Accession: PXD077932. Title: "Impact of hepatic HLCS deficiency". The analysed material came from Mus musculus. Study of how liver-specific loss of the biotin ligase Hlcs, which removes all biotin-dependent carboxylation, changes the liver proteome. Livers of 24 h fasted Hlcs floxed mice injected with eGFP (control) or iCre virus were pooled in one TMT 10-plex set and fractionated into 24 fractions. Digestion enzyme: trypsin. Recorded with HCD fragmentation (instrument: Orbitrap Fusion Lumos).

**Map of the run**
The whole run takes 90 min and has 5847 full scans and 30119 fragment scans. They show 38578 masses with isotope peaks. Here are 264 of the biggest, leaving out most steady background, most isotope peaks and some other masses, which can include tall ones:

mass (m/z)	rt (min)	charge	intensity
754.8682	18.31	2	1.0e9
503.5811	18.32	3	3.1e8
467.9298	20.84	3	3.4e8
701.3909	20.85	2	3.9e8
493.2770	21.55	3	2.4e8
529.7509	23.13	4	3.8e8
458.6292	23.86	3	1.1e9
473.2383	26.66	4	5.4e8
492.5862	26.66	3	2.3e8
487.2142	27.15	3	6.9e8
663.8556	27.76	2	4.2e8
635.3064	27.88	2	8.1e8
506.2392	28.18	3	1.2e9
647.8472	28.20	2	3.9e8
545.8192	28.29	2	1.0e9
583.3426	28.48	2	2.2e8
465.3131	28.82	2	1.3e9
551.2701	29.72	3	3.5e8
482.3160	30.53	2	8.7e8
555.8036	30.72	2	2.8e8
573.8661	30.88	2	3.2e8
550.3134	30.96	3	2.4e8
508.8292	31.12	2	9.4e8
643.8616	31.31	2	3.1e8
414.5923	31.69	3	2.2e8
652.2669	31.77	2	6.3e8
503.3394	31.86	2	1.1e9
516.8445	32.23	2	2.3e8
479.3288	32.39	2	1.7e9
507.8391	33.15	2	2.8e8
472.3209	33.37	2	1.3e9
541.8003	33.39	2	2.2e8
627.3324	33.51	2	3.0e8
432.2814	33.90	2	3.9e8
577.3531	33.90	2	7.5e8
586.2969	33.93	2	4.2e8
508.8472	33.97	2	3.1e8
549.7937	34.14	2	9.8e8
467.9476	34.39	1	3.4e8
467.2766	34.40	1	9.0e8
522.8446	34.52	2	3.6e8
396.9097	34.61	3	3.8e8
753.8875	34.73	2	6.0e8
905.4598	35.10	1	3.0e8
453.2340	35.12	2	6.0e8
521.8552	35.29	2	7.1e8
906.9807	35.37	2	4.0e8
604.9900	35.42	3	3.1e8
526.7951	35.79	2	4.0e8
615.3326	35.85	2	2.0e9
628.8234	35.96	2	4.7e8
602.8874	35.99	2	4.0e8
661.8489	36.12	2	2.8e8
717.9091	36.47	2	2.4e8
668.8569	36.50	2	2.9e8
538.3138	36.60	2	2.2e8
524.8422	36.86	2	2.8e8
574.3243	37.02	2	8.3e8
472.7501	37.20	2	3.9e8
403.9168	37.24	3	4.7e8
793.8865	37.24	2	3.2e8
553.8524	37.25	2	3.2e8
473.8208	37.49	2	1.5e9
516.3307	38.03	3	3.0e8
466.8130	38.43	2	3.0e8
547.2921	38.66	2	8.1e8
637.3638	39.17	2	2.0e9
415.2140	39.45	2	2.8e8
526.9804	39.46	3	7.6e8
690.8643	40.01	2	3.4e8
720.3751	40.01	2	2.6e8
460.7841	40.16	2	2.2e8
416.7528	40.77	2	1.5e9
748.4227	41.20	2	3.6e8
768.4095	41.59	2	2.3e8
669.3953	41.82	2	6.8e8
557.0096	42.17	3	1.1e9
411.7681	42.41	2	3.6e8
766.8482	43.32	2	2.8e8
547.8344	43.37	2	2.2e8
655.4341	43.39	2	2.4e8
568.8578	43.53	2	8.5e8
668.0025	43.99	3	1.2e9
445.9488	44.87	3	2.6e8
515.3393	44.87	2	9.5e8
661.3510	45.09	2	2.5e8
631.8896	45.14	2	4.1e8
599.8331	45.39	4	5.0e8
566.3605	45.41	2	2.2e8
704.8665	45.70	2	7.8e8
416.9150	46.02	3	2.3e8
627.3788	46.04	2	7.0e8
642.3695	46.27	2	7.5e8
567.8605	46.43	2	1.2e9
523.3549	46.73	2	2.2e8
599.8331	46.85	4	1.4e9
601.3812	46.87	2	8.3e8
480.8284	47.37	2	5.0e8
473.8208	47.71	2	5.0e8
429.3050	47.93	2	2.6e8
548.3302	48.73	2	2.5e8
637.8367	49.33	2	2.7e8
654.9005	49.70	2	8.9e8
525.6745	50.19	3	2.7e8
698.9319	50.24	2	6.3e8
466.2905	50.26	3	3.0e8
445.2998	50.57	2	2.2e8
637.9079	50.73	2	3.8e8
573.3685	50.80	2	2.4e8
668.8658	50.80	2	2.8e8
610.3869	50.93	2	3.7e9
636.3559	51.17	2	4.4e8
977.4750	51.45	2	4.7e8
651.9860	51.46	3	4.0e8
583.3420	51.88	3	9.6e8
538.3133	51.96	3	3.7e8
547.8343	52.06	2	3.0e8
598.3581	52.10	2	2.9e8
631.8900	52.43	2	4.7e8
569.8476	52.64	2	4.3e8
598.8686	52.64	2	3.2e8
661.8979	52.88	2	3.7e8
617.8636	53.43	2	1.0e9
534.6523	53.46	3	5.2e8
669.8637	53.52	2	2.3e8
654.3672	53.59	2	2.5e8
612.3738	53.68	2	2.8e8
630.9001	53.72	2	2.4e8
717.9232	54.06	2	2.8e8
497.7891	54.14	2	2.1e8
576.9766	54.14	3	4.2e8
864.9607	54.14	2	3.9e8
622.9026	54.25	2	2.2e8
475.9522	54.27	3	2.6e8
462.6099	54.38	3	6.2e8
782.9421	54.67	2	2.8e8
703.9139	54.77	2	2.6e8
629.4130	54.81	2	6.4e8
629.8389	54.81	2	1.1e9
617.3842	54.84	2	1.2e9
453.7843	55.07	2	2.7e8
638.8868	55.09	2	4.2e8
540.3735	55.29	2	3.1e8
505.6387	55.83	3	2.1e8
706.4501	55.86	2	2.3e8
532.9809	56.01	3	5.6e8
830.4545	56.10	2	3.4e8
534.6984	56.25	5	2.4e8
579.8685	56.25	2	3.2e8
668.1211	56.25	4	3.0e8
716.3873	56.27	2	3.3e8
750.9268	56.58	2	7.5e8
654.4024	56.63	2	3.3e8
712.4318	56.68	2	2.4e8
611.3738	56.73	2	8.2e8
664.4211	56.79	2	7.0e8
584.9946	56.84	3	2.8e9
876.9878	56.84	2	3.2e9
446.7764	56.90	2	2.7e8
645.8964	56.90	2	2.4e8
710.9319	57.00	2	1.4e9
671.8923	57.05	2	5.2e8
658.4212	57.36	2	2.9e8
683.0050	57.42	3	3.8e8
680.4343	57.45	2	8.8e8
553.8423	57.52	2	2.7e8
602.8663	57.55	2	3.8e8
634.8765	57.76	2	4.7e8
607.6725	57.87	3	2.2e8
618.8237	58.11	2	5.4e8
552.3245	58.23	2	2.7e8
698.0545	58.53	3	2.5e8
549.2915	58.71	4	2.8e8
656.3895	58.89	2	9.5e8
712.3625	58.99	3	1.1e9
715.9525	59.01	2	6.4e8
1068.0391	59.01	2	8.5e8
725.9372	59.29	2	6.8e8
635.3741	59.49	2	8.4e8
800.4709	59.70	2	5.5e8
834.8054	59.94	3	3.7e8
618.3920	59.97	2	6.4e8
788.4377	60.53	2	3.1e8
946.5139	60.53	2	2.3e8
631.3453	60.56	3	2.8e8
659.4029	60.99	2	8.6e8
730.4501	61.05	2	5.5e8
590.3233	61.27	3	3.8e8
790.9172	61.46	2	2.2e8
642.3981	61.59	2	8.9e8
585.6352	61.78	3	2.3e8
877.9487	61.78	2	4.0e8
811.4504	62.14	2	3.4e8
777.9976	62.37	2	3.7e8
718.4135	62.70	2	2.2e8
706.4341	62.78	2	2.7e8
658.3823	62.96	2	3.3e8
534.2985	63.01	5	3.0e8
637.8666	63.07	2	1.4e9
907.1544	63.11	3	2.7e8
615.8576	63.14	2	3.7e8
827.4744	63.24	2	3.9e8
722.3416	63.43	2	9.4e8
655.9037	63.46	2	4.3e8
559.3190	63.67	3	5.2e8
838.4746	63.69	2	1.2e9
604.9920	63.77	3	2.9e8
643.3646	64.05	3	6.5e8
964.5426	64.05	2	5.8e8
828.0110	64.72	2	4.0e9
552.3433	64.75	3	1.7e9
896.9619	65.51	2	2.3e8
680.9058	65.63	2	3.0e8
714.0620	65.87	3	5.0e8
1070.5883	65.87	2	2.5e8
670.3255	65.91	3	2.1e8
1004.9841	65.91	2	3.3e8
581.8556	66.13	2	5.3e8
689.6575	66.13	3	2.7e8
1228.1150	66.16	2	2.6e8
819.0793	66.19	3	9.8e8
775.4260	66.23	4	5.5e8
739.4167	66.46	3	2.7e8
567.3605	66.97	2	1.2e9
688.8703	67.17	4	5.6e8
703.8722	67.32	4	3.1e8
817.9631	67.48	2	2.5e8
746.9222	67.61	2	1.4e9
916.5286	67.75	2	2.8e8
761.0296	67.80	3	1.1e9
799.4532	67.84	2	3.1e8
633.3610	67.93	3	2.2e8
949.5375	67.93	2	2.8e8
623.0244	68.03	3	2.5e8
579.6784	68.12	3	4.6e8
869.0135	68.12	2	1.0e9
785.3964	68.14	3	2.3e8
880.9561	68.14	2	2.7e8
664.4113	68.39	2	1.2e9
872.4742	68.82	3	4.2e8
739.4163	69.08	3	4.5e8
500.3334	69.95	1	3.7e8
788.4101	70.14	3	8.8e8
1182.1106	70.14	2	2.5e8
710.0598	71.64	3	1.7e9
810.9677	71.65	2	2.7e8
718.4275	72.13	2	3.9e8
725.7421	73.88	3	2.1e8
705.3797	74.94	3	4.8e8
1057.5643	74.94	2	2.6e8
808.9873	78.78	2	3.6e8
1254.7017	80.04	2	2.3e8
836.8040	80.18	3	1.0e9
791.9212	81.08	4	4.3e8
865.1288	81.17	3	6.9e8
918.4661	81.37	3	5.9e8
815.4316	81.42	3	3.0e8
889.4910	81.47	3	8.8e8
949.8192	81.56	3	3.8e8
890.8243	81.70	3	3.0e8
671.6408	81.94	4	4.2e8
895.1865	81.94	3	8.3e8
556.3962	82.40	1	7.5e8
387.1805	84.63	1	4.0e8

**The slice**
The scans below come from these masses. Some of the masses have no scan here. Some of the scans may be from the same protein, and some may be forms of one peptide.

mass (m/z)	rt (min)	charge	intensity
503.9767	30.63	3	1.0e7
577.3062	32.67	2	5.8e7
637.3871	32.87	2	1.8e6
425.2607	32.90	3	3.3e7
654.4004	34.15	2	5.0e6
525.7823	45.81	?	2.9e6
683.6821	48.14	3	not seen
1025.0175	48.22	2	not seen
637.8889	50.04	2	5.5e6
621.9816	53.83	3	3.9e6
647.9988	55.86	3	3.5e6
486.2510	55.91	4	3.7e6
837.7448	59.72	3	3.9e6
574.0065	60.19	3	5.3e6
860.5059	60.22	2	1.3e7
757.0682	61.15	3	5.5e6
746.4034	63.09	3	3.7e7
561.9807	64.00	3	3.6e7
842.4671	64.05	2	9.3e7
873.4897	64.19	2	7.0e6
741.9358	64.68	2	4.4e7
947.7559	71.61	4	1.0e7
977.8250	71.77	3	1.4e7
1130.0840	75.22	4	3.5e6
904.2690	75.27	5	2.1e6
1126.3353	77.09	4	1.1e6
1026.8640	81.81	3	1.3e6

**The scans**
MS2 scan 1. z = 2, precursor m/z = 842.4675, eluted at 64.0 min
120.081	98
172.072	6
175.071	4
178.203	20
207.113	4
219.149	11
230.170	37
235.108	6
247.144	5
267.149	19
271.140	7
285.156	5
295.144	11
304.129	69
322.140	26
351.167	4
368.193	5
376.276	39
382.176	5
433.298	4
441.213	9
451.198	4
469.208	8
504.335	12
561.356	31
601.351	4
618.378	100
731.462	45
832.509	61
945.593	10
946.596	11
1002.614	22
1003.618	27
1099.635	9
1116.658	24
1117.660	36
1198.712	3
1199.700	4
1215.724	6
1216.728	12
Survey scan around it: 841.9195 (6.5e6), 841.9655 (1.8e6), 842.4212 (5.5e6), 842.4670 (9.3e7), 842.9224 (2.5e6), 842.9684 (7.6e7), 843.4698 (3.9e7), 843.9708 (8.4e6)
Ions assigned:
y1 +K[+229.1629] 376.276
y2 +Q 504.335
y3 +G 561.356
y4 +G 618.378
y5 +L 731.462
y6 +T 832.509
y7 +L 945.593
y8 +G 1002.614
y9 +N 1116.658
y10 +V 1215.724
b2 +SS 175.071
b3 +F 322.140
b4 +F 469.208
y4-NH3 601.351
y9-NH3 1099.635
b3-H2O 304.129
b4-H2O 451.198
a4 441.213
int. NG 172.072
int. SF-CO 207.113
int. FV-CO 219.149
int. SF 235.108
int. FV 247.144
int. FF-CO 267.149
int. VNG 271.140
int. NGL 285.156
int. FF 295.144
int. SFF 382.176
imm(F) 120.081
whole tag 230.170
y7 iso1 946.596
y8 iso1 1003.618
Sequence: SSFFVNGLTLGGQK[+229.1629] - near certain
From: Profilin-1 (Pfn1, P62962)

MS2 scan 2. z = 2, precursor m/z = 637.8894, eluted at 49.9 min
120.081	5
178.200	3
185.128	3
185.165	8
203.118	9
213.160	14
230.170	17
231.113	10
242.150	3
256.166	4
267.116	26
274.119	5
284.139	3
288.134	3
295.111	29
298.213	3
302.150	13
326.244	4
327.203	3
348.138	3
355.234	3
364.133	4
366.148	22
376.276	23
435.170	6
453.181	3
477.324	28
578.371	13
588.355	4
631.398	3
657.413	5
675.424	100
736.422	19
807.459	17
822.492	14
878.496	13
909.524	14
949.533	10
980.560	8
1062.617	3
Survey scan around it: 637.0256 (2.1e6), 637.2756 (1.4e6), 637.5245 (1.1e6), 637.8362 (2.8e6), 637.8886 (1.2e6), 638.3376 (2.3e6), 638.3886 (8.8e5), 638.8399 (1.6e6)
Ions assigned:
y1 +K[+229.1629] 376.276
y2 +T 477.324
y4 +VC[+57.0215] 736.422
y5 +A 807.459
y6 +A 878.496
y7 +A 949.533
y8 +L 1062.617
y9²⁺ +L 588.355
b2 +VL 213.160
b3 +L 326.244
a2 185.165
int. AAV 242.150
int. LAA 256.166
int. LLA 298.213
int. LAAA 327.203
whole tag 230.170
Sequence: VLLAAAVC[+57.0215]TK[+229.1629] - near certain
From: Coatomer subunit delta (Arcn1, Q5XJY5)

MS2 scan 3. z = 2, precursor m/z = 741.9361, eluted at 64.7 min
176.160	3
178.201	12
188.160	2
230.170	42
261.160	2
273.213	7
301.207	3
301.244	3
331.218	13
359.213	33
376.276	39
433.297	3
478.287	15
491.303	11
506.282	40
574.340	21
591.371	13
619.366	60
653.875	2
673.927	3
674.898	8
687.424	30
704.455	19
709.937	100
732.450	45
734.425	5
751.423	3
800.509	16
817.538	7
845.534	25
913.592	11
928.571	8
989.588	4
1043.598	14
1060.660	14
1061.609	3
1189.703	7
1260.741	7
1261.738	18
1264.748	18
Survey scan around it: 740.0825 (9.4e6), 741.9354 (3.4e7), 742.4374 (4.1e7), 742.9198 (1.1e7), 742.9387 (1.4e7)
Ions assigned:
y1 +K[+229.1629] 376.276
y2 +D 491.303
y4 +LM[+15.9949] 751.423
b1 +[+229.1629]-E 359.213
b2 +F 506.282
b3 +L 619.366
b4 +I 732.450
b5 +L 845.534
y3-CH4SO 574.340
y4-CH4SO 687.424
y5-CH4SO 800.509
y6-CH4SO 913.592
y7-CH4SO 1060.660
b6-CH4SO 928.571
b7-CH4SO 1043.598
a1 331.218
a2 478.287
a3 591.371
a4 704.455
a5 817.538
precursor-CH4SO²⁺ 709.937
int. FL 261.160
whole tag 230.170
Sequence: [+229.1629]-EFLILM[+15.9949]DK[+229.1629] - near certain
From: Cytochrome P450 2C29 (Cyp2c29, Q64458)

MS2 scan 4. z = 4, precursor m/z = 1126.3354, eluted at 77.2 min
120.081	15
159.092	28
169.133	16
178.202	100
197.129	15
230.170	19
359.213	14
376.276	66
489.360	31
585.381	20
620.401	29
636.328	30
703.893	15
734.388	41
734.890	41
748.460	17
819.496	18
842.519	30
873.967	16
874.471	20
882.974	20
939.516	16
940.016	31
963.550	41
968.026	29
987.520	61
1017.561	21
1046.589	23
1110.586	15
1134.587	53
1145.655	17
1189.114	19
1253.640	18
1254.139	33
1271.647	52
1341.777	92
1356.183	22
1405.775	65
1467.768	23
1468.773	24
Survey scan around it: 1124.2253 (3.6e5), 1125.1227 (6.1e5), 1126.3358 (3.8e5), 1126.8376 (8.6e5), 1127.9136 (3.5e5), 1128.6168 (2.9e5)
Ions assigned:
y1 +K[+229.1629] 376.276
y2 +I 489.360
y3 +M 620.401
y4 +Q 748.460
y5 +A 819.496
y7 +GS 963.550
y8 +M[+15.9949] 1110.586
y11 +PVV 1405.775
b1 +[+229.1629]-E 359.213
b3 +LL 585.381
b7 987.520
b8 +F 1134.587
b9 +H 1271.647
b9²⁺ 636.328
b11 +PV 1467.768
b11²⁺ 734.388
b14²⁺ +PSI 882.974
b15²⁺ +I 939.516
b16²⁺ +G 968.026
b17²⁺ +V 1017.561
b20²⁺ +NND 1189.114
b21²⁺ +E 1253.640
y8-CH4SO 1046.589
y9-CH4SO 1145.655
y11-CH4SO 1341.777
b14-H2O²⁺ 873.967
int. PV-CO 169.133
int. PV 197.129
imm(F) 120.081
imm(W) 159.092
whole tag 230.170
b11²⁺ iso1 734.890
b14-H2O²⁺ iso1 874.471
b15²⁺ iso1 940.016
b21²⁺ iso1 1254.139
b11 iso1 1468.773
Sequence: [+229.1629]-ELLASEDFHPVPSIIGVNNDEFGWSIPVVM[+15.9949]GSAQMIK[+229.1629] with an M+1 precursor - very likely
From: Acylcarnitine hydrolase (Ces2c, Q91WG0)

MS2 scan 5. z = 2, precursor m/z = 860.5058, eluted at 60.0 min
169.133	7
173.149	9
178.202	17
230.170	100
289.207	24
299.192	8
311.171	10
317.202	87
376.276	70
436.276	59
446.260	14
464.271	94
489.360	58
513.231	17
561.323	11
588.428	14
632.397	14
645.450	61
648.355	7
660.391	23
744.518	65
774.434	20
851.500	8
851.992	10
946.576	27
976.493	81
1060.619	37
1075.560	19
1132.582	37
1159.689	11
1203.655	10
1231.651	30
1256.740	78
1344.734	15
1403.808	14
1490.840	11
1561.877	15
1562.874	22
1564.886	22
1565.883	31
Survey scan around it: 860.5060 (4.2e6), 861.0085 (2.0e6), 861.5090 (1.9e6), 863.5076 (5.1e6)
Ions assigned:
y1 +K[+229.1629] 376.276
y2 +L 489.360
y3 +V 588.428
y4 +G 645.450
y5 +V 744.518
y7 +SD 946.576
y8 +N 1060.619
y9 +V 1159.689
y10 +P 1256.740
y11 +F 1403.808
b1 +[+229.1629]-S 317.202
b2 +F 464.271
b3 +P 561.323
b4 +V 660.391
b5 +N 774.434
b7 +SD 976.493
b8 +V 1075.560
b9 +G 1132.582
b10 +V 1231.651
b11 +L 1344.734
b2-H2O 446.260
a1 289.207
a2 436.276
a4 632.397
a10 1203.655
precursor-H2O²⁺ 851.500
precursor-NH3²⁺ 851.992
int. PVN 311.171
int. PVNSD 513.231
whole tag 230.170
Sequence: [+229.1629]-SFPVNSDVGVLK[+229.1629] - near certain
From: Coatomer subunit delta (Arcn1, Q5XJY5)

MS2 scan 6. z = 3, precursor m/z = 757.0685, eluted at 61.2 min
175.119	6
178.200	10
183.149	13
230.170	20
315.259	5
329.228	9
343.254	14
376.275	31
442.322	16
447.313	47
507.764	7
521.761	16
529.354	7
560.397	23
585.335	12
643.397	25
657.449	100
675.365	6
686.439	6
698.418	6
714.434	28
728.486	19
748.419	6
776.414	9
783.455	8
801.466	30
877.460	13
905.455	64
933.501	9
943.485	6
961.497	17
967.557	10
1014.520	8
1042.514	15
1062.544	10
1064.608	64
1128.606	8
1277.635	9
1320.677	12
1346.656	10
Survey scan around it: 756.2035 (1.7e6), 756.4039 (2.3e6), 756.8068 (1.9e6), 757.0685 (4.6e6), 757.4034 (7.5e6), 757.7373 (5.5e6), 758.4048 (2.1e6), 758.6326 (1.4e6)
Ions assigned:
y1 +R 175.119
y5 585.335
y6 +L 698.418
y10 1128.606
b1 +[+229.1629]-L 343.254
b3 +W[+31.9898]N 675.365
b4 +T 776.414
b5 +E 905.455
b6 +H 1042.514
b6²⁺ 521.761
y9-CH4SO 967.557
y9-NH3 1014.520
y9-NH3²⁺ 507.764
y10-CH4SO 1064.608
a1 315.259
a4 748.419
a5 877.460
whole tag 230.170
Sequence: [+229.1629]-LW[+31.9898]NTEHVPSM[+15.9949]VLPALER - very likely
From: Aldo-keto reductase family 1 member D1 (Akr1d1, Q8VCX1)

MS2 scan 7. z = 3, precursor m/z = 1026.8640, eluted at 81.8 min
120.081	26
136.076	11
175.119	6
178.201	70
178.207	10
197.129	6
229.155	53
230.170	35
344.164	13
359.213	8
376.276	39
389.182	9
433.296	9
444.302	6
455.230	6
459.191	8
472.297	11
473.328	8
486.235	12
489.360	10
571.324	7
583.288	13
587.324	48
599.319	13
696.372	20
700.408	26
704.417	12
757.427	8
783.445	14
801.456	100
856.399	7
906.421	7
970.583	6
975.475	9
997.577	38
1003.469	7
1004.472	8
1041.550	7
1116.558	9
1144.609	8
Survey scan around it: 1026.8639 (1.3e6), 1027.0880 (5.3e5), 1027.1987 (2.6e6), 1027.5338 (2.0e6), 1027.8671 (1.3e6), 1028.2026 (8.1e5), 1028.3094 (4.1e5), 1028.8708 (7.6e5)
Ions assigned:
y2 +PL 229.155
b1 +[+229.1629]-E 359.213
b2 +I 472.297
b3 +D 587.324
b4 +I 700.408
b5 +T 801.456
b7 +PV 997.577
b8 +M[+15.9949] 1144.609
b5-H2O 783.445
a2 444.302
int. PV 197.129
int. PVM[+15.9949] 344.164
int. PYQ 389.182
int. PPPY 455.230
int. PVM[+15.9949]N[+0.9840] 459.191
int. PPYQ 486.235
int. PPPYQ 583.288
int. PPYQL 599.319
int. PPPYQL 696.372
imm(F) 120.081
imm(Y) 136.076
whole tag 230.170
Sequence: [+229.1629]-EIDITPVM[+15.9949]N[+0.9840]GFASLPPPYQLC[+57.0215]FIPL - very likely; alternatively [+229.1629]-EIDITPVM[+15.9949]NGFASLPPPYQ[+0.9840]LC[+57.0215]FIPL - long shot
From: Cytochrome P450 2C29 (Cyp2c29, Q64458)

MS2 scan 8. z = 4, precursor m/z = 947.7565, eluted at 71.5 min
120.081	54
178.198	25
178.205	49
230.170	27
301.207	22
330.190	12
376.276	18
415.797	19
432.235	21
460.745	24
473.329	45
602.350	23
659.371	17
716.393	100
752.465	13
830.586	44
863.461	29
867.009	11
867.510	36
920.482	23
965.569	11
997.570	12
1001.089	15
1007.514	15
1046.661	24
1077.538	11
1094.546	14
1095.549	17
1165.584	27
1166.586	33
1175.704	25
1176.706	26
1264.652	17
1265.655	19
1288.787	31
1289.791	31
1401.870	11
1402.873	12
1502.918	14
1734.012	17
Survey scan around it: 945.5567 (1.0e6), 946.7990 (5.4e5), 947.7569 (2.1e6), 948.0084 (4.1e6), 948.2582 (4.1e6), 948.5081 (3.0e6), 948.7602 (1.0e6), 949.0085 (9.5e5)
Ions assigned:
y1 +K[+229.1629] 376.276
y2 +P 473.329
y3 +K[+229.1629] 830.586
y3²⁺ 415.797
y5 +TD 1046.661
y6 +E 1175.704
y7 +I 1288.787
y8 +I 1401.870
y9 +T 1502.918
y11²⁺ +TE 867.009
b1 +[+229.1629]-A 301.207
b4 +PGF 602.350
b5 +G 659.371
b6 +G 716.393
b7 +F 863.461
b8 +G 920.482
b9 +S 1007.514
b10 +S 1094.546
b11 +A 1165.584
b12 +V 1264.652
imm(F) 120.081
whole tag 230.170
b10 iso1 1095.549
b11 iso1 1166.586
y6 iso1 1176.706
b12 iso1 1265.655
y7 iso1 1289.791
y8 iso1 1402.873
Sequence: [+229.1629]-APGFGGFGSSAVSGGSTAAM[+15.9949]ITETIIETDK[+229.1629]PK[+229.1629] - near certain
From: Coatomer subunit delta (Arcn1, Q5XJY5)

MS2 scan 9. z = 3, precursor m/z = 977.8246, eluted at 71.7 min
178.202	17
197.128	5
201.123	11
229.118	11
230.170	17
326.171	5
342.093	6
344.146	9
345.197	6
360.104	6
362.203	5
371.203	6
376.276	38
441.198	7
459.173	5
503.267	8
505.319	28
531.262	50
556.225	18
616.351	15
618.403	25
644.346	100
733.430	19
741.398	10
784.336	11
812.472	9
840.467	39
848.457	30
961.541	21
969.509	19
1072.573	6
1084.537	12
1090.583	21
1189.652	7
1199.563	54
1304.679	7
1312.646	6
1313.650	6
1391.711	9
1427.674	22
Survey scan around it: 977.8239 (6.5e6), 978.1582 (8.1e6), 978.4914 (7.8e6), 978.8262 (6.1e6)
Ions assigned:
y1 +K[+229.1629] 376.276
y2 +E 505.319
y3 +L 618.403
y4 +D 733.430
y5 +D 848.457
y6 +L 961.541
y7 +E 1090.583
y8 +V 1189.652
y9 +D 1304.679
y10 +S 1391.711
b1 +[+229.1629]-D 345.197
b3 +GE 531.262
b4 +L 644.346
b5 +P 741.398
b6 +V 840.467
b7 +E 969.509
b8 +D 1084.537
b9 +D 1199.563
b10 +I 1312.646
b11 +D 1427.674
y7-H2O 1072.573
a3 503.267
a4 616.351
a6 812.472
int. PV 197.128
int. LS 201.123
int. VE 229.118
int. PVE 326.171
int. EDD-H2O 342.093
int. VED 344.146
int. EDD 360.104
int. PVED 441.198
int. VEDD 459.173
int. PVEDD 556.225
whole tag 230.170
b10 iso1 1313.650
Sequence: [+229.1629]-DGELPVEDDIDLSDVELDDLEK[+229.1629] - near certain
From: Protein disulfide-isomerase A6 (Pdia6, Q922R8)

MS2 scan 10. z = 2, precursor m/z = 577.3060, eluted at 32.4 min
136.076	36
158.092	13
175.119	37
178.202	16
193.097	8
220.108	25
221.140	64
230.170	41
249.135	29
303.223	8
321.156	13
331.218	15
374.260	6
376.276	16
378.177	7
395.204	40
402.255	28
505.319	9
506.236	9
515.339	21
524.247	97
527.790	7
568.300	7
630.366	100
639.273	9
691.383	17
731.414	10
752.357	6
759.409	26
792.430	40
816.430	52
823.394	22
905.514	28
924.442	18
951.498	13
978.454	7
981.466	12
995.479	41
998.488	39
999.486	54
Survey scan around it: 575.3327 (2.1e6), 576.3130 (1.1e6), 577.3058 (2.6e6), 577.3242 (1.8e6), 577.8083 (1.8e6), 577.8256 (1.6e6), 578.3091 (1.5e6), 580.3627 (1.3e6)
Ions assigned:
y1 +R 175.119
y3 +GY 395.204
y4 +E 524.247
y5 +D 639.273
y6 +I 752.357
y7 +A 823.394
b1 +[+229.1629]-T 331.218
b2 +A 402.255
b3 +I 515.339
b4 +D 630.366
b5 +E 759.409
b6 +G 816.430
y1-NH3 158.092
y2-NH3 321.156
y3-NH3 378.177
y4-H2O 506.236
a1 303.223
a2 374.260
a5 731.414
precursor-H2O²⁺ 568.300
imm(Y) 136.076
whole tag 230.170
Sequence: [+229.1629]-TAIDEGYR - near certain
From: Aldo-keto reductase family 1 member D1 (Akr1d1, Q8VCX1)

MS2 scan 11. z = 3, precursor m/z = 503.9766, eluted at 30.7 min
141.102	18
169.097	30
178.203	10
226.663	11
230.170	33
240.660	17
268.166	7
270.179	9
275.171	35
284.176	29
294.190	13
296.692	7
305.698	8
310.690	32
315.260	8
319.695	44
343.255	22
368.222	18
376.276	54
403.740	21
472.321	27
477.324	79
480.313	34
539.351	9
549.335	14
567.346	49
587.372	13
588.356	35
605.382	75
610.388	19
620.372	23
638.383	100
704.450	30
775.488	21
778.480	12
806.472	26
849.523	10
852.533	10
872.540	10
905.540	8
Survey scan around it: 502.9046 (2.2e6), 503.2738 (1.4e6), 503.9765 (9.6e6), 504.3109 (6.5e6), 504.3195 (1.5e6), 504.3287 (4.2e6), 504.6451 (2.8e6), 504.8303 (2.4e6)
Ions assigned:
y1 +K[+229.1629] 376.276
y2 +T 477.324
y3 +Q 605.382
y4 +V 704.450
y5 +A 775.488
y6 +P 872.540
b1 +[+229.1629]-L 343.255
b2 +H 480.313
b2²⁺ 240.660
b3 +S 567.346
b3²⁺ 284.176
b4 +A 638.383
b4²⁺ 319.695
b5²⁺ +P 368.222
b6 +A 806.472
b6²⁺ 403.740
b7 +V 905.540
y3-H2O 587.372
y3-NH3 588.356
y3-H2O²⁺ 294.190
b3-H2O 549.335
b3-H2O²⁺ 275.171
b4-H2O 620.372
b4-H2O²⁺ 310.690
a1 315.260
a3 539.351
a4 610.388
a6 778.480
int. AP-CO 141.102
int. AP 169.097
int. PAV 268.166
whole tag 230.170
Sequence: [+229.1629]-LHSAPAVQTK[+229.1629] - near certain
From: Trifunctional enzyme subunit beta, mitochondrial (Hadhb, Q99JY0)

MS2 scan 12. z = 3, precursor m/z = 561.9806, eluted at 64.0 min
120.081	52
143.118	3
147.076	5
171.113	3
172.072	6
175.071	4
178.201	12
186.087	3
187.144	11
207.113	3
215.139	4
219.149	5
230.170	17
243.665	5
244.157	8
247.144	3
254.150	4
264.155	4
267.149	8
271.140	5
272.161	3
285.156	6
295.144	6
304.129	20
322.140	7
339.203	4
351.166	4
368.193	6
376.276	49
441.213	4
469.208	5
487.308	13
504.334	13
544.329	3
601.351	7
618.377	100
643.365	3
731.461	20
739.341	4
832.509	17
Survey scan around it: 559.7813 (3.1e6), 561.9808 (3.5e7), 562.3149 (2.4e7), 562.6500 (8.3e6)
The same neutral mass as scan 1, at another charge and at about the same time. The peaks in common include that scan's b2, b3, b4, y1, y2, y4, y5 and y6.
Ions assigned:
y1 +K[+229.1629] 376.276
y2 +Q 504.334
y4 +GG 618.377
y5 +L 731.461
y6 +T 832.509
b2 +SS 175.071
b3 +F 322.140
b4 +F 469.208
b7 +VNG 739.341
y2-NH3 487.308
y2-NH3²⁺ 244.157
y3-NH3 544.329
y4-NH3 601.351
b3-H2O 304.129
a2 147.076
a4 441.213
int. GL-CO 143.118
int. GL 171.113
int. NG 172.072
int. GQ 186.087
int. LT-CO 187.144
int. LT 215.139
int. FV-CO 219.149
int. FV 247.144
int. GLT-H2O 254.150
int. FF-CO 267.149
int. VNG 271.140
int. GLT 272.161
int. NGL 285.156
int. FF 295.144
imm(F) 120.081
whole tag 230.170
Sequence: SSFFVNGLTLGGQK[+229.1629] - near certain
From: Profilin-1 (Pfn1, P62962)

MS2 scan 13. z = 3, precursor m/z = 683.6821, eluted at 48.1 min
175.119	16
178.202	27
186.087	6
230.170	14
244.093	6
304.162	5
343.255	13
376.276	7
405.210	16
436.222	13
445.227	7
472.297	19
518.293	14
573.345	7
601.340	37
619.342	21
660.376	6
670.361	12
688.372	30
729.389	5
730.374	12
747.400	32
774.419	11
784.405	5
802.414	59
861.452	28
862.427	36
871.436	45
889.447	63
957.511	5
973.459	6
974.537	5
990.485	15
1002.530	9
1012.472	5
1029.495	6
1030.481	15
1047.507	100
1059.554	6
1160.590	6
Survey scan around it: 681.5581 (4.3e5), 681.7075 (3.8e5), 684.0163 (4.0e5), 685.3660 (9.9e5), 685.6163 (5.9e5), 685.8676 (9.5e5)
Ions assigned:
y1 +R 175.119
y2 +E 304.162
y3 +T 405.210
y4 +L 518.293
y5 +T 619.342
y6 +Q 747.400
y7 +D 862.427
y8 +Q 990.485
y9 +G 1047.507
y10 +I 1160.590
b1 +[+229.1629]-L 343.255
b2 +E 472.297
b3 +E 601.340
b4 +S 688.372
b5 +N 802.414
b6 +S 889.447
b7 +I 1002.530
b8 +G 1059.554
y6-H2O 729.389
y6-NH3 730.374
y8-NH3 973.459
y9-H2O 1029.495
y9-NH3 1030.481
b4-H2O 670.361
b5-H2O 784.405
b6-H2O 871.436
a3 573.345
a4 660.376
a5 774.419
a6 861.452
a7 974.537
int. GQ 186.087
int. QD 244.093
int. TLTE 445.227
whole tag 230.170
Sequence: [+229.1629]-LEESNSIGQDQTLTER - near certain
From: SRSF protein kinase 1 (Srpk1, O70551)

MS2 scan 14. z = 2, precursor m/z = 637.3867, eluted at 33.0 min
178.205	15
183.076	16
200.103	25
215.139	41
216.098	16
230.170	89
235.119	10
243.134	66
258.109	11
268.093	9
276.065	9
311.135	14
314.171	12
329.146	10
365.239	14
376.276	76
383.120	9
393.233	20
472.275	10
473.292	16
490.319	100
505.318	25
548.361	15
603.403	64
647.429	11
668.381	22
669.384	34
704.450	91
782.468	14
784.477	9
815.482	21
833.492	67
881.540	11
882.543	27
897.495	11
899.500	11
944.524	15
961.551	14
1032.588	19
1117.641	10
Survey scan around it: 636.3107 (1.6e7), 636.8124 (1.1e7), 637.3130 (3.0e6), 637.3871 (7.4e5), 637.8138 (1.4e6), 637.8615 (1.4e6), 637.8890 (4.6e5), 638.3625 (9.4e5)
Ions assigned:
y1 +K[+229.1629] 376.276
y3 +TA 548.361
y4 +V 647.429
y6 +PH 881.540
b1 +[+229.1629]-Y 393.233
b2-H2O 472.275
a1 365.239
whole tag 230.170
Sequence: [+229.1629]-YPHVTAK[+229.1629] - near certain
From: Cytochrome P450 2C50 (Cyp2c50, Q91X77) (or a close relative)

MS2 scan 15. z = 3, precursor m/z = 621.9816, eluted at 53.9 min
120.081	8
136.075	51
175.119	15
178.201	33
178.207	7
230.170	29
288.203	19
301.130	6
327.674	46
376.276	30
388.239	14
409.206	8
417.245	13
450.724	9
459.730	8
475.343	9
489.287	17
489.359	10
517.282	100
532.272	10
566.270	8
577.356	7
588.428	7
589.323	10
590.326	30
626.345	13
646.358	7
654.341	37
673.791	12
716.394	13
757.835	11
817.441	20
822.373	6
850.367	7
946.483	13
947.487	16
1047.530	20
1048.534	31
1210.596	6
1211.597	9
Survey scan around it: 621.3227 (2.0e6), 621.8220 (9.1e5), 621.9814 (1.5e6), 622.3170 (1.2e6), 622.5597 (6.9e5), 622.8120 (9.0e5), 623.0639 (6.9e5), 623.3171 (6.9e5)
Ions assigned:
y1 +R 175.119
y2 +I 288.203
y3 +E 417.245
y4 +D 532.272
y6 +AL 716.394
y7 +T 817.441
y8 +E 946.483
y9 +T 1047.530
y10 +Y 1210.596
b2 +[+229.1629]-SA 388.239
b3 +E 517.282
b4 +H 654.341
b4²⁺ 327.674
b5²⁺ +Y 409.206
b6²⁺ +T 459.730
b6-H2O²⁺ 450.724
a3 489.287
a4 626.345
int. HY 301.130
imm(Y) 136.075
whole tag 230.170
y8 iso1 947.487
y10 iso1 1211.597
Sequence: [+229.1629]-SAEHYTETALDEIR - near certain
From: SRSF protein kinase 1 (Srpk1, O70551)

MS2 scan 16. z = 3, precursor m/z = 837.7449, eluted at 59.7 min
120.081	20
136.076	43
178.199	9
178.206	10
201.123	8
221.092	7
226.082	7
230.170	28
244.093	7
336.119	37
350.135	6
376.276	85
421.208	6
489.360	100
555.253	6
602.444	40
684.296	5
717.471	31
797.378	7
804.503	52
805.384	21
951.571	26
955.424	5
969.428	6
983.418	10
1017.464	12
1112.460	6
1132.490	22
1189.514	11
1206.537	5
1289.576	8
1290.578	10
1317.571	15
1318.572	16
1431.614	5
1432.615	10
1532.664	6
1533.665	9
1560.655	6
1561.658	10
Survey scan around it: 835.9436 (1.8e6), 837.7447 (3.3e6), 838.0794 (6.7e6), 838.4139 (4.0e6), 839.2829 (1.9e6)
Ions assigned:
y1 +K[+229.1629] 376.276
y2 +I 489.360
y3 +I 602.444
y4 +D 717.471
y5 +S 804.503
y6 +F 951.571
b2 +YG 221.092
b3 +D 336.119
b7 805.384
b9 +PD 1017.464
b10 +D 1132.490
b11 +G 1189.514
b12 +Q 1317.571
b13 +N 1431.614
b14 +E 1560.655
a12 1289.576
a14 1532.664
int. NE-H2O 226.082
int. NE 244.093
int. FSD 350.135
imm(F) 120.081
imm(Y) 136.076
whole tag 230.170
a12 iso1 1290.578
b12 iso1 1318.572
a14 iso1 1533.665
b14 iso1 1561.658
Sequence: YGDLEARPDDGQNEFSDIIK[+229.1629] - near certain
From: Utrophin (Utrn, E9Q6R7)

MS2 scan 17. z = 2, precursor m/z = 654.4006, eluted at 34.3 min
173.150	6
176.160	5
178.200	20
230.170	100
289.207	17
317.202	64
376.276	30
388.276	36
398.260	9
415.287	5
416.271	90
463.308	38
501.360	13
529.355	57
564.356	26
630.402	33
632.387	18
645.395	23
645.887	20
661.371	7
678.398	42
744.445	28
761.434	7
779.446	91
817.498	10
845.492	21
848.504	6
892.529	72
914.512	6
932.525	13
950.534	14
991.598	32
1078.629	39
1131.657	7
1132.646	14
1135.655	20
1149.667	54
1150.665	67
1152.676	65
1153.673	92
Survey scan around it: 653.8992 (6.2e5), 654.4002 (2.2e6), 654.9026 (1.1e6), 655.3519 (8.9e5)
Ions assigned:
y1 +K[+229.1629] 376.276
y2 +S 463.308
y3 +T 564.356
y4 +N 678.398
y5 +T 779.446
y6 +I 892.529
y7 +V 991.598
b1 +[+229.1629]-S 317.202
b2 +V 416.271
b3 +I 529.355
b4 +T 630.402
b5 +N 744.445
b6 +T 845.492
b7 +S 932.525
y4-NH3 661.371
y5-H2O 761.434
b2-H2O 398.260
b7-H2O 914.512
a1 289.207
a2 388.276
a3 501.360
a6 817.498
precursor-H2O²⁺ 645.395
precursor-NH3²⁺ 645.887
whole tag 230.170
Sequence: [+229.1629]-SVITNTSK[+229.1629] - near certain
From: Dimethylaniline monooxygenase [N-oxide-forming] 2 (Fmo2, Q8K2I3)

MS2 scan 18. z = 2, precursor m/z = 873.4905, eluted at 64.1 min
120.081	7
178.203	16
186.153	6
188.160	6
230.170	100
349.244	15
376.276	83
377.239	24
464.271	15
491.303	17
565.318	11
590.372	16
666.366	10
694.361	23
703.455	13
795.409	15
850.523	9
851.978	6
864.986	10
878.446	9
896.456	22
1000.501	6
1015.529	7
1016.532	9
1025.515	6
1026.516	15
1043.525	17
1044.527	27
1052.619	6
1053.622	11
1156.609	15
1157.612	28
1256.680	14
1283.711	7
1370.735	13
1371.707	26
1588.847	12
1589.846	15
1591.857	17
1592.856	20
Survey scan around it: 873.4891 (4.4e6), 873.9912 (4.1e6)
Ions assigned:
y1 +K[+229.1629] 376.276
y2 +D 491.303
y3 +V 590.372
y4 +L 703.455
y5 +F 850.523
y7 +TT 1052.619
b1 +[+229.1629]-F 377.239
b2 +S 464.271
b3 +T 565.318
b4 +E 694.361
b5 +T 795.409
b6 +T 896.456
b7 +F 1043.525
b8 +L 1156.609
b6-H2O 878.446
b7-H2O 1025.515
a1 349.244
a4 666.366
a7 1015.529
imm(F) 120.081
whole tag 230.170
Sequence: [+229.1629]-FSTETTFLVDK[+229.1629] - near certain
From: Coatomer subunit delta (Arcn1, Q5XJY5)

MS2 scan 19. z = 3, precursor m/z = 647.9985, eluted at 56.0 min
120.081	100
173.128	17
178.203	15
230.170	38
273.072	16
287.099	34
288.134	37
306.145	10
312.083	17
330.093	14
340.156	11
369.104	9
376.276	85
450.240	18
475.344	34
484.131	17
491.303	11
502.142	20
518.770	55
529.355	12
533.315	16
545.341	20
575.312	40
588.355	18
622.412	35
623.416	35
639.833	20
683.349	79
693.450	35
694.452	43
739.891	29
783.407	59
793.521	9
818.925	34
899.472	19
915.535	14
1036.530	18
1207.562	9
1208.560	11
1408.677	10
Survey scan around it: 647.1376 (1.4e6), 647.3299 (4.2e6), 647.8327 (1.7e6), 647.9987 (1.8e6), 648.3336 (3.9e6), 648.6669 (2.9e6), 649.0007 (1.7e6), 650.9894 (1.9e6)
Ions assigned:
y12²⁺ 683.349
y13²⁺ +I 739.891
y14²⁺ +S 783.407
b9²⁺ 639.833
imm(F) 120.081
whole tag 230.170
Sequence: [+229.1629]-M[+15.9949]SIHFSSRSTAYPGR - long shot
From: Keratin, type II cytoskeletal 7 (Krt7, Q9DCV7) (or a close relative), if the peptide is right

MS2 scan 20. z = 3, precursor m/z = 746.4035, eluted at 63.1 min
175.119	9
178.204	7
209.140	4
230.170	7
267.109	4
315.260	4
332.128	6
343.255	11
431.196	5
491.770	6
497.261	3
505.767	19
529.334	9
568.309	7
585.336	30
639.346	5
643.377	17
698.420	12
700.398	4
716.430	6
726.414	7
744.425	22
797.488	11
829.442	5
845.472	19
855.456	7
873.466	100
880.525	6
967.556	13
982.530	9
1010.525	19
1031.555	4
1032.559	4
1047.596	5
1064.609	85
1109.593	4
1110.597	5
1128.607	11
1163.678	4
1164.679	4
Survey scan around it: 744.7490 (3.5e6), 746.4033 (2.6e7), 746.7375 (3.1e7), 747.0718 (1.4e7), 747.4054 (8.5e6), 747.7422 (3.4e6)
Compared with scan 6, this peptide measures about 31.99 Da lighter. Shared peaks include scan 6's b1, y1, y5, y6 and y10. Moved by the same mass, divided by the ion's charge: that scan's b3 to 643.377, b4 to 744.425, b5 to 873.466, b6 to 1010.525, b6²⁺ to 505.767.
Ions assigned:
y1 +R 175.119
y5 585.336
y6 +L 698.420
y7 +V 797.488
y9 +SM[+15.9949] 1031.555
y10 +P 1128.607
b1 +[+229.1629]-L 343.255
b2 +W 529.334
b3 +N 643.377
b4 +T 744.425
b5 +E 873.466
b6 +H 1010.525
b6²⁺ 505.767
b7 +V 1109.593
y5-NH3 568.309
y8-CH4SO 880.525
y9-CH4SO 967.556
y10-CH4SO 1064.609
y10-H2O 1110.597
y11-CH4SO 1163.678
b4-H2O 726.414
b5-H2O 855.456
a1 315.260
a4 716.430
a5 845.472
a6 982.530
int. EH 267.109
int. PSM[+15.9949] 332.128
int. VPSM[+15.9949] 431.196
whole tag 230.170
y9 iso1 1032.559
y11-CH4SO iso1 1164.679
Sequence: [+229.1629]-LWNTEHVPSM[+15.9949]VLPALER - near certain
From: Aldo-keto reductase family 1 member D1 (Akr1d1, Q8VCX1)

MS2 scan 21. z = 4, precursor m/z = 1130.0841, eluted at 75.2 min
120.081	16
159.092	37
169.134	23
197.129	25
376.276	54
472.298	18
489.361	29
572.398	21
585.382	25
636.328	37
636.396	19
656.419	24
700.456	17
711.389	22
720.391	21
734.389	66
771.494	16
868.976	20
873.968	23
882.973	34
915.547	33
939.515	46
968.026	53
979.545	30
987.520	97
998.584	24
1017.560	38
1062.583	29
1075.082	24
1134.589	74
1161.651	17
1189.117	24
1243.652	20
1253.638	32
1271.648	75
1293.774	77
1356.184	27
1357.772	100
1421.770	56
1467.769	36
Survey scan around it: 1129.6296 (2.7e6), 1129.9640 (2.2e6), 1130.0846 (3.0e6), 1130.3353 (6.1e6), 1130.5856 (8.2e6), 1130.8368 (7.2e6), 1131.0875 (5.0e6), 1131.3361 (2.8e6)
Ions assigned:
y1 +K[+229.1629] 376.276
y2 +I 489.361
y3 +M[+15.9949] 636.396
y7 979.545
y11 1421.770
y11²⁺ 711.389
b2 +[+229.1629]-EL 472.298
b3 +L 585.382
b4 +A 656.419
b7 +SED 987.520
b8 +F 1134.589
b9 +H 1271.648
b9²⁺ 636.328
b11 +PV 1467.769
b11²⁺ 734.389
b14²⁺ +PSI 882.973
b15²⁺ +I 939.515
b16²⁺ +G 968.026
b17²⁺ +V 1017.560
b20²⁺ +NND 1189.117
b21²⁺ +E 1253.638
y3-CH4SO 572.398
y4-CH4SO 700.456
y5-CH4SO 771.494
y7-CH4SO 915.547
y8-CH4SO 1062.583
y9-CH4SO 1161.651
y11-CH4SO 1357.772
b14-H2O²⁺ 873.968
a9 1243.652
int. PV-CO 169.134
int. PV 197.129
imm(F) 120.081
imm(W) 159.092
Sequence: [+229.1629]-ELLASEDFHPVPSIIGVNNDEFGWSIPVVM[+15.9949]GSAQM[+15.9949]IK[+229.1629] - near certain
From: Acylcarnitine hydrolase (Ces2c, Q91WG0)

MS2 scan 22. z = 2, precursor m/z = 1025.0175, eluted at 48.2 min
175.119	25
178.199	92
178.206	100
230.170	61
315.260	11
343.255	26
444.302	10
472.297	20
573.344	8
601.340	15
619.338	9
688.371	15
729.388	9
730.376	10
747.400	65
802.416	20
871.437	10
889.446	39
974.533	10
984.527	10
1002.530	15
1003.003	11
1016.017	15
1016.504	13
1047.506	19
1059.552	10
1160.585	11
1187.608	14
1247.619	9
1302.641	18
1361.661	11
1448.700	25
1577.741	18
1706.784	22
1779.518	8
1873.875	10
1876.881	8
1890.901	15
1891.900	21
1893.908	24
Same neutral mass as scan 13, at another charge and at about the same time. Recurring here: scan 13's b6, b7, b8, y1, y5, y6, y9 and y10.
Ions assigned:
y1 +R 175.119
y5 619.338
y6 +Q 747.400
y9 +GQD 1047.506
y10 +I 1160.585
y11 +S 1247.619
y12 +N 1361.661
y13 +S 1448.700
y14 +E 1577.741
y15 +E 1706.784
b1 +[+229.1629]-L 343.255
b2 +E 472.297
b3 +E 601.340
b4 +S 688.371
b5 +N 802.416
b6 +S 889.446
b7 +I 1002.530
b8 +G 1059.552
b9 +Q 1187.608
b10 +D 1302.641
y6-H2O 729.388
y6-NH3 730.376
b6-H2O 871.437
b7-H2O 984.527
a1 315.260
a2 444.302
a3 573.344
a7 974.533
precursor-H2O²⁺ 1016.017
precursor-NH3²⁺ 1016.504
whole tag 230.170
Sequence: [+229.1629]-LEESNSIGQDQTLTER - near certain
From: SRSF protein kinase 1 (Srpk1, O70551)

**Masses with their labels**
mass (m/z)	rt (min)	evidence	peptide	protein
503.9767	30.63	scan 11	[+229.1629]-LHSAPAVQTK[+229.1629]	Hadhb
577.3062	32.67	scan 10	[+229.1629]-TAIDEGYR	Akr1d1
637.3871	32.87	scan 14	[+229.1629]-YPHVTAK[+229.1629]	Cyp2c50 (or a close relative)
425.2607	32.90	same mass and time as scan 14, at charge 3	[+229.1629]-YPHVTAK[+229.1629]	Cyp2c50 (or a close relative)
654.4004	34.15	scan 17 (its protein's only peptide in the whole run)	[+229.1629]-SVITNTSK[+229.1629]	Fmo2 (rests on one peptide)
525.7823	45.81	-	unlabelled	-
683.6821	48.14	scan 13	[+229.1629]-LEESNSIGQDQTLTER	Srpk1
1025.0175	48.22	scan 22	[+229.1629]-LEESNSIGQDQTLTER	Srpk1
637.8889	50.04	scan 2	VLLAAAVC[+57.0215]TK[+229.1629]	Arcn1
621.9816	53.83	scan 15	[+229.1629]-SAEHYTETALDEIR	Srpk1
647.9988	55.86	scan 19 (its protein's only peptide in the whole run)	[+229.1629]-M[+15.9949]SIHFSSRSTAYPGR (only a guess)	Krt7 (or a close relative), if the peptide is right (rests on one peptide)
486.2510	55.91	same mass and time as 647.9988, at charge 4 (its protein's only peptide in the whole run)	[+229.1629]-M[+15.9949]SIHFSSRSTAYPGR (only a guess)	Krt7 (or a close relative), if the peptide is right (rests on one peptide)
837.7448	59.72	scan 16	YGDLEARPDDGQNEFSDIIK[+229.1629]	Utrn
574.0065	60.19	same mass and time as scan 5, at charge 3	[+229.1629]-SFPVNSDVGVLK[+229.1629]	Arcn1
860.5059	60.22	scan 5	[+229.1629]-SFPVNSDVGVLK[+229.1629]	Arcn1
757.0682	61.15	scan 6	[+229.1629]-LW[+31.9898]NTEHVPSM[+15.9949]VLPALER	Akr1d1
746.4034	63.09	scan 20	[+229.1629]-LWNTEHVPSM[+15.9949]VLPALER	Akr1d1
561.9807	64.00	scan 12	SSFFVNGLTLGGQK[+229.1629]	Pfn1
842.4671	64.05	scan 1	SSFFVNGLTLGGQK[+229.1629]	Pfn1
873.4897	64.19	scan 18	[+229.1629]-FSTETTFLVDK[+229.1629]	Arcn1
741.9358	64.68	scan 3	[+229.1629]-EFLILM[+15.9949]DK[+229.1629]	Cyp2c29
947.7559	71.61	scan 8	[+229.1629]-APGFGGFGSSAVSGGSTAAM[+15.9949]ITETIIETDK[+229.1629]PK[+229.1629]	Arcn1
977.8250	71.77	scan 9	[+229.1629]-DGELPVEDDIDLSDVELDDLEK[+229.1629]	Pdia6
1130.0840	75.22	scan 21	[+229.1629]-ELLASEDFHPVPSIIGVNNDEFGWSIPVVM[+15.9949]GSAQM[+15.9949]IK[+229.1629]	Ces2c
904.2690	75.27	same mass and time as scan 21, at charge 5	[+229.1629]-ELLASEDFHPVPSIIGVNNDEFGWSIPVVM[+15.9949]GSAQM[+15.9949]IK[+229.1629]	Ces2c
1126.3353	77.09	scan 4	[+229.1629]-ELLASEDFHPVPSIIGVNNDEFGWSIPVVM[+15.9949]GSAQMIK[+229.1629] with an M+1 precursor	Ces2c
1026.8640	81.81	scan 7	[+229.1629]-EIDITPVM[+15.9949]N[+0.9840]GFASLPPPYQLC[+57.0215]FIPL	Cyp2c29

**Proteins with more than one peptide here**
- Scans 2, 5, 8 and 18: 4 peptides of Coatomer subunit delta (Arcn1, Q5XJY5). These scans cover residues 2-11, 180-211, 352-363 and 497-507 of its 511 residues.
- Scans 3 and 7: 2 peptides of Cytochrome P450 2C29 (Cyp2c29, Q64458). These scans cover residues 193-200 and 466-490 of its 490 residues.
- Scans 6, 10 and 20: 2 peptides of Aldo-keto reductase family 1 member D1 (Akr1d1, Q8VCX1). These scans cover residues 42-49 and 87-103 of its 325 residues.
- Scans 13, 15 and 22: 2 peptides of SRSF protein kinase 1 (Srpk1, O70551). These scans cover residues 113-126 and 330-345 of its 648 residues.